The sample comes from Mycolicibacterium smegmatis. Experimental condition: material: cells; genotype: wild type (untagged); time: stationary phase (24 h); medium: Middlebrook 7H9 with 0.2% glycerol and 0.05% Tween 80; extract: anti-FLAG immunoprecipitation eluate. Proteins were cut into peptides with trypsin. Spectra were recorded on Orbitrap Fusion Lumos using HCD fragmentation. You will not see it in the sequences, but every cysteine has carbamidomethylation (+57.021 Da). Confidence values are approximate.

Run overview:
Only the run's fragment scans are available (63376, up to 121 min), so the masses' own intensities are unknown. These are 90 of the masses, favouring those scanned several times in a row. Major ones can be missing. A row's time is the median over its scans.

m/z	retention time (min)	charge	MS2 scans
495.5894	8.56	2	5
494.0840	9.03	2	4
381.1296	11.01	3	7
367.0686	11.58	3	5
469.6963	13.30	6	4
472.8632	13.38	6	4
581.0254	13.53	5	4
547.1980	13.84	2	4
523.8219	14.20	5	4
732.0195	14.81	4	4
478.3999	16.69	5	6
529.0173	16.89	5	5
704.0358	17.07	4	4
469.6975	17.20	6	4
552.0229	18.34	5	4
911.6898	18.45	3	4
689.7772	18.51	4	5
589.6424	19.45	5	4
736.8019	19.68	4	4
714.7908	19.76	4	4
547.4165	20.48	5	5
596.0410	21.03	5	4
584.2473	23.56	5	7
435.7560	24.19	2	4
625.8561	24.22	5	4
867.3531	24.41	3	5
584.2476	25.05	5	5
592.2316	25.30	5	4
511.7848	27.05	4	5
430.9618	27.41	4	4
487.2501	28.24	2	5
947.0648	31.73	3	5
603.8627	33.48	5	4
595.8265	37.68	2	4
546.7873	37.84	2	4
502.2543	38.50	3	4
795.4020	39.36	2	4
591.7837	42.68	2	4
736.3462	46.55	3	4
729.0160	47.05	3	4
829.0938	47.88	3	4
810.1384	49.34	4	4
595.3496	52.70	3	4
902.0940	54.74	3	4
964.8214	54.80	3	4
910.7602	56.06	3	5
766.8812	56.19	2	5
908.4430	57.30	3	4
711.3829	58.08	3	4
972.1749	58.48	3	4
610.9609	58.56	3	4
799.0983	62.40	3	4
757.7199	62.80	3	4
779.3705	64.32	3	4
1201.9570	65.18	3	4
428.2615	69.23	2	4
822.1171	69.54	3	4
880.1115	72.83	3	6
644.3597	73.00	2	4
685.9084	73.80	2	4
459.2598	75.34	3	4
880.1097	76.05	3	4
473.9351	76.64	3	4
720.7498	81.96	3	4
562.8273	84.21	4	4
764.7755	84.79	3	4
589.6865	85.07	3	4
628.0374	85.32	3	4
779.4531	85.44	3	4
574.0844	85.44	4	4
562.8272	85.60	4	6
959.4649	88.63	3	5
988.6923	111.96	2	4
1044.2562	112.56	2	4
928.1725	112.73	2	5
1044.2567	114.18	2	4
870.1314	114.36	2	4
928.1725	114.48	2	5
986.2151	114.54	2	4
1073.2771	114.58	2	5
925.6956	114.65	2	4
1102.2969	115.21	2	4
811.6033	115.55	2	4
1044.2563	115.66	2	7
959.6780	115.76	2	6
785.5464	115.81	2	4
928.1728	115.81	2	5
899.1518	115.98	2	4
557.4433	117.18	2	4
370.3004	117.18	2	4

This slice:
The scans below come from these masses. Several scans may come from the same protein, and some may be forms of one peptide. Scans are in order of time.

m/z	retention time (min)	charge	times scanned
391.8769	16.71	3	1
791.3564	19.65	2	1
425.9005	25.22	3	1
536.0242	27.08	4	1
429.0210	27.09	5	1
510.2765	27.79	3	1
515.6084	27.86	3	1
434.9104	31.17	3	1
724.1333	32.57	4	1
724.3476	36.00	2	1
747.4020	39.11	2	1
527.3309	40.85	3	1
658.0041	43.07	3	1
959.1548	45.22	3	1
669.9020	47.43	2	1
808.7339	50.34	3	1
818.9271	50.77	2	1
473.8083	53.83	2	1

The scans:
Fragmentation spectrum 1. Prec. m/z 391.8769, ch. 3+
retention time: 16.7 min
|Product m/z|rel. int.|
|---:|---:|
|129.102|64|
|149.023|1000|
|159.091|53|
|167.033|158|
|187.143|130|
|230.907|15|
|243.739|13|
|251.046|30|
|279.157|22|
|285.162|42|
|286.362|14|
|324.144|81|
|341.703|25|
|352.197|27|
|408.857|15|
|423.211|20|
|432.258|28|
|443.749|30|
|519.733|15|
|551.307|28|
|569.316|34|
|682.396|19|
Putative IDs: {"WTGFHRLEK": 0.90}
From: UPF0409 lipoprotein (MSMEI_5270, I7FS93)
Peak annotations:
682.396  y5
341.703  y5^2+
443.749  y7^2+
129.102  y1-H2O
159.091  imm W

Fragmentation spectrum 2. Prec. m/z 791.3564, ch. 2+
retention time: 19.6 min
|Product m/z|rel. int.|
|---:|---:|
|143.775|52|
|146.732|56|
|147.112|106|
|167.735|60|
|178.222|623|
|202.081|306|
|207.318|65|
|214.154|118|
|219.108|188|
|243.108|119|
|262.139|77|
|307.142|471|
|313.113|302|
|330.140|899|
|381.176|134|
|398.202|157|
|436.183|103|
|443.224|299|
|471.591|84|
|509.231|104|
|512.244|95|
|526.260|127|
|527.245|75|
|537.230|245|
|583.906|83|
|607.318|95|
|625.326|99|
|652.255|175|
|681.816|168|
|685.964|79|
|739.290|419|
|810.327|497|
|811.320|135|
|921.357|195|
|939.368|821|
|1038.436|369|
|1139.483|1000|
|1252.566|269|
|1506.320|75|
Putative IDs: {"SNQITVEASDTECK": 0.99}
From: UPF0409 lipoprotein (MSMEI_5270, I7FS93)
Peak annotations:
147.112  y1
307.142  y2
436.183  y3
537.230  y4
652.255  y5
739.290  y6
810.327  y7
939.368  y8
1038.436  y9
1139.483  y10
1252.566  y11
202.081  b2
330.140  b3
443.224  b4
921.357  y8-H2O
681.816  y12-H2O^2+
313.113  b3-NH3
526.260  b5-H2O
527.245  b5-NH3
625.326  b6-H2O
243.108  internal NQ

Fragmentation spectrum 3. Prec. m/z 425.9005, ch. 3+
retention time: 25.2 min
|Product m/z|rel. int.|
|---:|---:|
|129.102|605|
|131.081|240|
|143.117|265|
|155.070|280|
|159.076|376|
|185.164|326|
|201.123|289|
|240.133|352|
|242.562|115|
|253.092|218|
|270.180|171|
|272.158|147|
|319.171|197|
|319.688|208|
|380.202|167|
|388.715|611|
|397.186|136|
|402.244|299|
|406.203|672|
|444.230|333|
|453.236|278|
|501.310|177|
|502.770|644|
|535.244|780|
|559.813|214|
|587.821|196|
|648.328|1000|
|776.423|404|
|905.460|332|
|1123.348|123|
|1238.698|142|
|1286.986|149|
Putative IDs: {"TGLVEKLESGSR": 0.99}
From: Oxidoreductase, 2-nitropropane dioxygenase family protein (MSMEG_6004, A0R4Z2)
Peak annotations:
319.171  y3
406.203  y4
535.244  y5
648.328  y6
776.423  y7
388.715  y7^2+
905.460  y8
453.236  y8^2+
502.770  y9^2+
587.821  y11^2+
159.076  b2
272.158  b3
380.202  y7-NH3^2+
444.230  y8-H2O^2+
131.081  a2
270.180  internal GLV

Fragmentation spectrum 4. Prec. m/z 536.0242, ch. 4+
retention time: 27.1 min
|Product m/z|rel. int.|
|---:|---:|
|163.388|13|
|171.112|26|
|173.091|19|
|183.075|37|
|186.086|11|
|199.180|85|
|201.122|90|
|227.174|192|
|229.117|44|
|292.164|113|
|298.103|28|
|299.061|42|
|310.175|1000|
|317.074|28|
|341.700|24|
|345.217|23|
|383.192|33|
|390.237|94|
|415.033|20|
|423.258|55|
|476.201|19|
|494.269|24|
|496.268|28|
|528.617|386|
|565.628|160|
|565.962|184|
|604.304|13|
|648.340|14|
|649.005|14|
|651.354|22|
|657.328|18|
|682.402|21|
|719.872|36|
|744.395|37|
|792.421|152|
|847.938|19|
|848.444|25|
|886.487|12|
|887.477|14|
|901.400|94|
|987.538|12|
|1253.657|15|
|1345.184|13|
Putative IDs: {"EADLEPGQKWTGFHRLEK": 0.90}
From: UPF0409 lipoprotein (MSMEI_5270, I7FS93)
Peak annotations:
682.402  y5
341.700  y5^2+
886.487  y7
987.538  y8
494.269  y8^2+
651.354  y10^2+
496.268  y12^3+
792.421  y13^2+
528.617  y13^3+
847.938  y14-H2O^2+
183.075  b2-H2O
298.103  b3-H2O
173.091  a2
848.444  y14-H2O^2+ M+1

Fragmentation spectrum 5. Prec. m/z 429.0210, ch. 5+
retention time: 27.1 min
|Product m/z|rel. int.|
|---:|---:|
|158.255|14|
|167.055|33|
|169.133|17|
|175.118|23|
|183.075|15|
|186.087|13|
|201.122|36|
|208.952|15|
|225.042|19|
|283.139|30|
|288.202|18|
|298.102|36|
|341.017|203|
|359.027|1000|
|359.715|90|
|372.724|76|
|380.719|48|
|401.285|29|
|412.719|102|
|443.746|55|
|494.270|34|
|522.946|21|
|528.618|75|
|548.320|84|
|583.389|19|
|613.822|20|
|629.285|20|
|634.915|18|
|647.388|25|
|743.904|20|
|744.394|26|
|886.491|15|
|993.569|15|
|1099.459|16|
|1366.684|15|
Same neutral mass as scan 4, in a different charge state and at about the same time. Shared peaks include scan 4's y7, y8^2+ and y13^3+.
Putative IDs: {"EADLEPGQKWTGFHRLEK": 0.60}
From: UPF0409 lipoprotein (MSMEI_5270, I7FS93), if the peptide is right
Peak annotations:
886.491  y7
443.746  y7^2+
494.270  y8^2+
743.904  y12^2+
528.618  y13^3+
183.075  b2-H2O
298.102  b3-H2O

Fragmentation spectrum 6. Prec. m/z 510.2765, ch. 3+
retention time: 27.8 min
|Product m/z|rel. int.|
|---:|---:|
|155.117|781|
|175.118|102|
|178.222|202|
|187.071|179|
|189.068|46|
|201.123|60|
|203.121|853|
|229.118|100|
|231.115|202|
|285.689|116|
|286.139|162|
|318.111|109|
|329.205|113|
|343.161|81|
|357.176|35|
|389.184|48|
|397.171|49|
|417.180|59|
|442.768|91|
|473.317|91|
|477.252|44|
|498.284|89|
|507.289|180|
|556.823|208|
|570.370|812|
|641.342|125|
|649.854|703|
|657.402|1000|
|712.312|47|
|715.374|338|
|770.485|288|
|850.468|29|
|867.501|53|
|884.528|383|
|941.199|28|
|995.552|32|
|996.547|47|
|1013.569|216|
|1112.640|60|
Putative IDs: {"VMGEVENISPGLKR": 0.99}
From: UPF0409 lipoprotein (MSMEI_5270, I7FS93)
Peak annotations:
175.118  y1
473.317  y4
570.370  y5
285.689  y5^2+
657.402  y6
329.205  y6^2+
770.485  y7
884.528  y8
442.768  y8^2+
1013.569  y9
507.289  y9^2+
1112.640  y10
556.823  y10^2+
649.854  y12^2+
715.374  y13^2+
477.252  y13^3+
231.115  b2
417.180  b4
867.501  y8-NH3
995.552  y9-H2O
996.547  y9-NH3
498.284  y9-H2O^2+
641.342  y12-NH3^2+
203.121  a2
389.184  a4
187.071  internal GE
189.068  internal MG
201.123  internal IS
229.118  internal EV
286.139  internal GEV
318.111  internal MGE
343.161  internal VEN
357.176  internal ENI

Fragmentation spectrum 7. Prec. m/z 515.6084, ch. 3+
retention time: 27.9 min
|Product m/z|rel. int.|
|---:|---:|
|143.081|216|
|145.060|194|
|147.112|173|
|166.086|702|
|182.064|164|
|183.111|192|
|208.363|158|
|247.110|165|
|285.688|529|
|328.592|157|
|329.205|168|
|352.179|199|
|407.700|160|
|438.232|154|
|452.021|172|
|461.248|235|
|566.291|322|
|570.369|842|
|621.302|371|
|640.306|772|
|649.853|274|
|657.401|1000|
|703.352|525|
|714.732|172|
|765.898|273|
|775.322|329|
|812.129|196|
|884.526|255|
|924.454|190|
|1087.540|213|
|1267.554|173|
Compared with scan 6, the neutral mass is about 16.00 Da heavier. Recurring here: that scan's y5, y5^2+, y6, y6^2+, y8 and y12^2+. Moved by the same mass: that scan's b2 to 247.110.
Putative IDs: {"VM[+15.9949]GEVENISPGLKR": 0.90}
From: UPF0409 lipoprotein (MSMEI_5270, I7FS93)
Peak annotations:
570.369  y5
285.688  y5^2+
657.401  y6
329.205  y6^2+
884.526  y8
649.853  y12^2+
247.110  b2
775.322  b7
183.111  b2-CH4SO

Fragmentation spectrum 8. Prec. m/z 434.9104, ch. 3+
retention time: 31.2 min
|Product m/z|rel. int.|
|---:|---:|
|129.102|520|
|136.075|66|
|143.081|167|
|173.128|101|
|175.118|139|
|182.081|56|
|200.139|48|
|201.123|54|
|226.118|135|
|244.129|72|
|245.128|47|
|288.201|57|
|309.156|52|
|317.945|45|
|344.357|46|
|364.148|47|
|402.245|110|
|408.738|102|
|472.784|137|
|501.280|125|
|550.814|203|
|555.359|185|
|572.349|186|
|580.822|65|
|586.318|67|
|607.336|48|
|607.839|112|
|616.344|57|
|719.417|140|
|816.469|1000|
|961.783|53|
Putative IDs: {"AATDKPFGINIR": 0.99}
From: Oxidoreductase, 2-nitropropane dioxygenase family protein (MSMEG_6004, A0R4Z2)
Peak annotations:
175.118  y1
288.201  y2
402.245  y3
572.349  y5
719.417  y6
816.469  y7
408.738  y7^2+
472.784  y8^2+
580.822  y10^2+
616.344  y11^2+
143.081  b2
244.129  b3
607.336  y11-H2O^2+
226.118  b3-H2O
245.128  internal PF

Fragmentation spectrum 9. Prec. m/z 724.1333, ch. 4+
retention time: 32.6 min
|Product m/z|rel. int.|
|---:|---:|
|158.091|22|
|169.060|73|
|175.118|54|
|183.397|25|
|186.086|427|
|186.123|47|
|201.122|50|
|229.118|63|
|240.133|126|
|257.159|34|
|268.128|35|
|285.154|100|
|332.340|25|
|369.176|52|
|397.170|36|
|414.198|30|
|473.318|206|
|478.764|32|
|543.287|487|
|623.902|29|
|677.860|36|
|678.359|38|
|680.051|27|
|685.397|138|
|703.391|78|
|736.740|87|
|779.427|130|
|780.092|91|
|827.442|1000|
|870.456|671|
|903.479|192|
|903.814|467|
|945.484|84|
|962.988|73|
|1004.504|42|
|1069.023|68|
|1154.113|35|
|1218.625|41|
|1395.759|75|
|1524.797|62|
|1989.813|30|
Putative IDs: {"ANVEGSQTAVASVRPILDERDPDLGKR": 0.90}
From: UPF0409 lipoprotein (MSMEI_5270, I7FS93)
Peak annotations:
175.118  y1
473.318  y4
685.397  y6
478.764  y8^2+
543.287  y9^2+
736.740  y20^3+
779.427  y21^3+
827.442  y23^3+
870.456  y24^3+
903.479  y25^3+
677.860  y25^4+
186.086  b2
285.154  b3
414.198  b4
169.060  b2-NH3
268.128  b3-NH3
397.170  b4-NH3
158.091  a2
257.159  a3
186.123  internal GK
201.122  internal VE-CO
229.118  internal VE
903.814  y25^3+ M+1

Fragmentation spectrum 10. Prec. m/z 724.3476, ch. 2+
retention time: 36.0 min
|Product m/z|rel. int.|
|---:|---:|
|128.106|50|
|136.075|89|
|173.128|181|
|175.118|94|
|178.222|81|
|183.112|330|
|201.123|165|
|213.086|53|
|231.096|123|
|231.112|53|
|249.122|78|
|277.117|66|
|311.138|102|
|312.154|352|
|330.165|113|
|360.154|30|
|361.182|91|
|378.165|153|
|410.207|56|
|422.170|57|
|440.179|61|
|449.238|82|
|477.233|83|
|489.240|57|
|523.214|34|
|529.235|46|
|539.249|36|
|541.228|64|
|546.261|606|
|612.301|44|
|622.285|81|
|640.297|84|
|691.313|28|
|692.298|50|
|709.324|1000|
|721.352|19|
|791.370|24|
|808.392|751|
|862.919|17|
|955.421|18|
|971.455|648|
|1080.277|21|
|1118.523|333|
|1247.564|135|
Putative IDs: {"VTEFYVYGQGER": 0.99}
From: UPF0409 lipoprotein (MSMEI_5270, I7FS93)
Peak annotations:
175.118  y1
361.182  y3
489.240  y4
546.261  y5
709.324  y6
808.392  y7
971.455  y8
1118.523  y9
1247.564  y10
201.123  b2
330.165  b3
477.233  b4
640.297  b5
529.235  y5-NH3
691.313  y6-H2O
692.298  y6-NH3
791.370  y7-NH3
183.112  b2-H2O
312.154  b3-H2O
622.285  b5-H2O
721.352  b6-H2O
173.128  a2
449.238  a4
612.301  a5
213.086  internal TE-H2O
231.096  internal TE
249.122  internal EF-CO
277.117  internal EF
311.138  internal FY
360.154  internal TEF-H2O
378.165  internal TEF
410.207  internal FYV
422.170  internal EFY-H2O
440.179  internal EFY
539.249  internal EFYV
541.228  internal TEFY
136.075  imm Y

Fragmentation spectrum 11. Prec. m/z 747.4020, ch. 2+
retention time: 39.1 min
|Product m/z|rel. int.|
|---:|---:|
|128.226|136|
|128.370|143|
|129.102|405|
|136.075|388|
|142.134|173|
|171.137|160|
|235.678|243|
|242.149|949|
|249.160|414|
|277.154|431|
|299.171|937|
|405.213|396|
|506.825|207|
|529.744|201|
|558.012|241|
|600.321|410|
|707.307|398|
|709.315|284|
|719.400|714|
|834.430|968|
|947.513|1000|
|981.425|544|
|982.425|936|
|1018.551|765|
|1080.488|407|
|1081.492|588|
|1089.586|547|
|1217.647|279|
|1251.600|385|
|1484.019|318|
Putative IDs: {"YLQAALDGTVVSTR": 0.90}
From: Oxidoreductase, 2-nitropropane dioxygenase family protein (MSMEG_6004, A0R4Z2)
Peak annotations:
719.400  y7
834.430  y8
947.513  y9
1018.551  y10
1089.586  y11
1217.647  y12
277.154  b2
405.213  b3
600.321  y12-H2O^2+
249.160  a2
242.149  internal LQ
136.075  imm Y

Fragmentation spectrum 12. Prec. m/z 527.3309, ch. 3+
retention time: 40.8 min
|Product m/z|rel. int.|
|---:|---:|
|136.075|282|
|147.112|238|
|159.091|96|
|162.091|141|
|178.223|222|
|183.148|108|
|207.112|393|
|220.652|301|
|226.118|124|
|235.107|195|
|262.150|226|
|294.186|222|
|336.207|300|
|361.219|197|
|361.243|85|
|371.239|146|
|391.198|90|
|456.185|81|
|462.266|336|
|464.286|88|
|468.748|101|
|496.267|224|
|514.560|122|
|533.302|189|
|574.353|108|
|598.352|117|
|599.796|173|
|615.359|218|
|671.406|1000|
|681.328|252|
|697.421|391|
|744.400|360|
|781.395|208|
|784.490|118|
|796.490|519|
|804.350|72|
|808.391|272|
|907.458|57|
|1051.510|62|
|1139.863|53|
Putative IDs: {"LKEAGVVVIPSVGLAK": 0.90}
From: Oxidoreductase, 2-nitropropane dioxygenase family protein (MSMEG_6004, A0R4Z2)
Peak annotations:
147.112  y1
574.353  y6
671.406  y7
336.207  y7^2+
784.490  y8
598.352  b6
697.421  b7
796.490  b8
Likely interfering peptide: IRTPFEYFDKGSMATVSR (4+, m/z 527.02): y2 262.150, y3 361.219, b3 371.239, y4 462.266, y5 533.302, b5 615.359, b6 744.400, y8 808.391, b7 907.458, y10 1051.510

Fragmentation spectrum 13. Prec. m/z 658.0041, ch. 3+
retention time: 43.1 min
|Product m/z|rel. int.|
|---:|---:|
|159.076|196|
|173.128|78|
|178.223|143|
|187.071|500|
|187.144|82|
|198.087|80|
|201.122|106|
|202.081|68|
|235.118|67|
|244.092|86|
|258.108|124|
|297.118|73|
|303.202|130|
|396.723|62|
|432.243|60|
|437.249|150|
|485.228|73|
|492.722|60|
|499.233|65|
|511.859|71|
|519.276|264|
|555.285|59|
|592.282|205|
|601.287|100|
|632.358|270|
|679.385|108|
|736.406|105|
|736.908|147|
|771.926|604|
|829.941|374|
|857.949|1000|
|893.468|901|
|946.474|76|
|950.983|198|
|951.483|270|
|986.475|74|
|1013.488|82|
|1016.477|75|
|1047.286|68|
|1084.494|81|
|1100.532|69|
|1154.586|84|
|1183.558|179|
Putative IDs: {"ADAGDANERVDLLISEGVK": 0.99}
From: Oxidoreductase, 2-nitropropane dioxygenase family protein (MSMEG_6004, A0R4Z2)
Peak annotations:
303.202  y3
432.243  y4
519.276  y5
632.358  y6
679.385  y12^2+
736.406  y13^2+
771.926  y14^2+
857.949  y16^2+
893.468  y17^2+
950.983  y18^2+
187.071  b2
258.108  b3
297.118  b4-H2O
159.076  a2
173.128  internal IS-CO
201.122  internal IS
244.092  internal NE
736.908  y13^2+ M+1
951.483  y18^2+ M+1

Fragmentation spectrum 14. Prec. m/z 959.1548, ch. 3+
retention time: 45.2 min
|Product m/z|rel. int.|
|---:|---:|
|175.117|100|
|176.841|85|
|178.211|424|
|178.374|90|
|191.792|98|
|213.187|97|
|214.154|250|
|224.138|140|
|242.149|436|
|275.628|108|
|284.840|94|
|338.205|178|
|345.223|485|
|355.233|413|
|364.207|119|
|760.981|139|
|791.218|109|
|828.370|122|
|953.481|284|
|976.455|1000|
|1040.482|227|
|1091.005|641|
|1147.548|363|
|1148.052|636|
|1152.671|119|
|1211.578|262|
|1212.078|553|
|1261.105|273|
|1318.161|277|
Putative IDs: {"QLIVQLTQPGTYQTSCRPGMVGDGIR": 0.90}
From: UPF0409 lipoprotein (MSMEI_5270, I7FS93)
Peak annotations:
175.117  y1
345.223  y3
976.455  y18^2+
1040.482  y19^2+
1091.005  y20^2+
1147.548  y21^2+
1211.578  y22^2+
1261.105  y23^2+
242.149  b2
355.233  b3
224.138  b2-H2O
338.205  b3-NH3
214.154  a2
953.481  prec-NH3^3+
1148.052  y21^2+ M+1
1212.078  y22^2+ M+1

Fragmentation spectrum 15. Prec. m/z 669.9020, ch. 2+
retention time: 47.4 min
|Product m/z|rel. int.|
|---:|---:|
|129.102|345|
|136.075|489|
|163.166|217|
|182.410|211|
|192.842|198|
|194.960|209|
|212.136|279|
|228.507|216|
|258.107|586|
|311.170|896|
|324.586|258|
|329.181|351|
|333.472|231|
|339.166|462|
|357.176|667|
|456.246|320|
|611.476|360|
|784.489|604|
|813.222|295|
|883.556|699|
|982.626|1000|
Compared with scan 12, this peptide measures about 241.18 Da lighter. The peaks in common include scan 12's y8. Shifted by that mass: that scan's b6 to 357.176 (b4 here), b7 to 456.246 (b5 here).
Putative IDs: {"EAGVVVIPSVGLAK": 0.90}
From: Oxidoreductase, 2-nitropropane dioxygenase family protein (MSMEG_6004, A0R4Z2)
Peak annotations:
784.489  y8
883.556  y9
982.626  y10
258.107  b3
357.176  b4
456.246  b5
129.102  y1-H2O
339.166  b4-H2O
329.181  a4

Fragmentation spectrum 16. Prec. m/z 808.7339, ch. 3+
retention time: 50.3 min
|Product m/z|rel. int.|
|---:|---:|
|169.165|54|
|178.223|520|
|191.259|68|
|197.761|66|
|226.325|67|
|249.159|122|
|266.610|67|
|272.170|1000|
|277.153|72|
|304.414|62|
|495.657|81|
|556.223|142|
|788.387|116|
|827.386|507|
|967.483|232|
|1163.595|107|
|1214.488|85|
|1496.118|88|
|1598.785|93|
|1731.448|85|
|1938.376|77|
Putative IDs: {"IYYERIEPVAESFPDDLDPR": 0.90}
From: UPF0409 lipoprotein (MSMEI_5270, I7FS93)
Peak annotations:
272.170  y2
827.386  y7
277.153  b2
967.483  b7
1163.595  b9
249.159  a2
556.223  internal PDDLD

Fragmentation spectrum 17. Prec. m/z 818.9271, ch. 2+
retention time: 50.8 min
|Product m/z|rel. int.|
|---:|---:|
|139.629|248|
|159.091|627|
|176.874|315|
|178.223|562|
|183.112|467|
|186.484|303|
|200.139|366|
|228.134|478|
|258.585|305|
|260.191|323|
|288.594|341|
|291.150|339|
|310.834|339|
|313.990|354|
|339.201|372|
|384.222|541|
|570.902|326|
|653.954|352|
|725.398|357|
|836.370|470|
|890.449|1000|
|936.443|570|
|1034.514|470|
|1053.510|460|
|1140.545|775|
Putative IDs: {"GLAAALSYGAAGVAMGTR": 0.60}
From: Oxidoreductase, 2-nitropropane dioxygenase family protein (MSMEG_6004, A0R4Z2), if the peptide is right
Peak annotations:
890.449  y10
1053.510  y11
1140.545  y12
384.222  b5
228.134  internal AGV

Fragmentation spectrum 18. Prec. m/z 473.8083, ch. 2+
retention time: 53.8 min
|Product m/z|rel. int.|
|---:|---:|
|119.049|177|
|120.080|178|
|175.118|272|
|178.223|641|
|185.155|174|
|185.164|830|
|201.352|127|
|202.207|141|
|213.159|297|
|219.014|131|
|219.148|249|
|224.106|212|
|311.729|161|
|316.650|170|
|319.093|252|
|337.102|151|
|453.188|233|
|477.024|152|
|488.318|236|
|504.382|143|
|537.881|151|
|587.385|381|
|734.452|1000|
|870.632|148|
Putative IDs: {"LVFVSILR": 0.85}
From: Uracil phosphoribosyltransferase (upp, I7FEH9)
Peak annotations:
175.118  y1
488.318  y4
587.385  y5
734.452  y6
213.159  b2
185.164  a2
120.080  imm F

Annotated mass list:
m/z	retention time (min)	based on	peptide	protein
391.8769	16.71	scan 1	WTGFHRLEK	UPF0409 lipoprotein (I7FS93)
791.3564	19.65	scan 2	SNQITVEASDTECK	UPF0409 lipoprotein (I7FS93)
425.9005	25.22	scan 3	TGLVEKLESGSR	Oxidoreductase, 2-nitropropane dioxygenase family protein (A0R4Z2)
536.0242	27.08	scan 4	EADLEPGQKWTGFHRLEK	UPF0409 lipoprotein (I7FS93)
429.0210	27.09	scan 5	EADLEPGQKWTGFHRLEK (uncertain)	UPF0409 lipoprotein (I7FS93), if the peptide is right
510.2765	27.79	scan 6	VMGEVENISPGLKR	UPF0409 lipoprotein (I7FS93)
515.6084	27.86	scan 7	VM[+15.9949]GEVENISPGLKR	UPF0409 lipoprotein (I7FS93)
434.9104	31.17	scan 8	AATDKPFGINIR	Oxidoreductase, 2-nitropropane dioxygenase family protein (A0R4Z2)
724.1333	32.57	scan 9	ANVEGSQTAVASVRPILDERDPDLGKR	UPF0409 lipoprotein (I7FS93)
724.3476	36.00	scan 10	VTEFYVYGQGER	UPF0409 lipoprotein (I7FS93)
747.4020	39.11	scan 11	YLQAALDGTVVSTR	Oxidoreductase, 2-nitropropane dioxygenase family protein (A0R4Z2)
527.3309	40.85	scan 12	LKEAGVVVIPSVGLAK	Oxidoreductase, 2-nitropropane dioxygenase family protein (A0R4Z2)
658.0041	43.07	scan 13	ADAGDANERVDLLISEGVK	Oxidoreductase, 2-nitropropane dioxygenase family protein (A0R4Z2)
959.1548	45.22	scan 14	QLIVQLTQPGTYQTSCRPGMVGDGIR	UPF0409 lipoprotein (I7FS93)
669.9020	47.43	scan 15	EAGVVVIPSVGLAK	Oxidoreductase, 2-nitropropane dioxygenase family protein (A0R4Z2)
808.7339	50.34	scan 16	IYYERIEPVAESFPDDLDPR	UPF0409 lipoprotein (I7FS93)
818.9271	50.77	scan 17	GLAAALSYGAAGVAMGTR (uncertain)	Oxidoreductase, 2-nitropropane dioxygenase family protein (A0R4Z2), if the peptide is right
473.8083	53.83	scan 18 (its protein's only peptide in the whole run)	LVFVSILR	upp (rests on one peptide)

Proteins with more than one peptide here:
- Scans 1, 2, 4, 6, 7, 9, 10, 14 and 16: 8 peptides of UPF0409 lipoprotein (MSMEI_5270, I7FS93). These scans cover residues 43-56, 78-129, 193-212, 217-234 and 308-334 of its 402 residues. Scan 5 may belong here too.
- Scans 3, 8, 11, 12, 13 and 15: 6 peptides of Oxidoreductase, 2-nitropropane dioxygenase family protein (MSMEG_6004, A0R4Z2). These scans cover residues 63-93, 109-124, 216-229 and 240-251 of its 358 residues. Scan 17 may belong here too.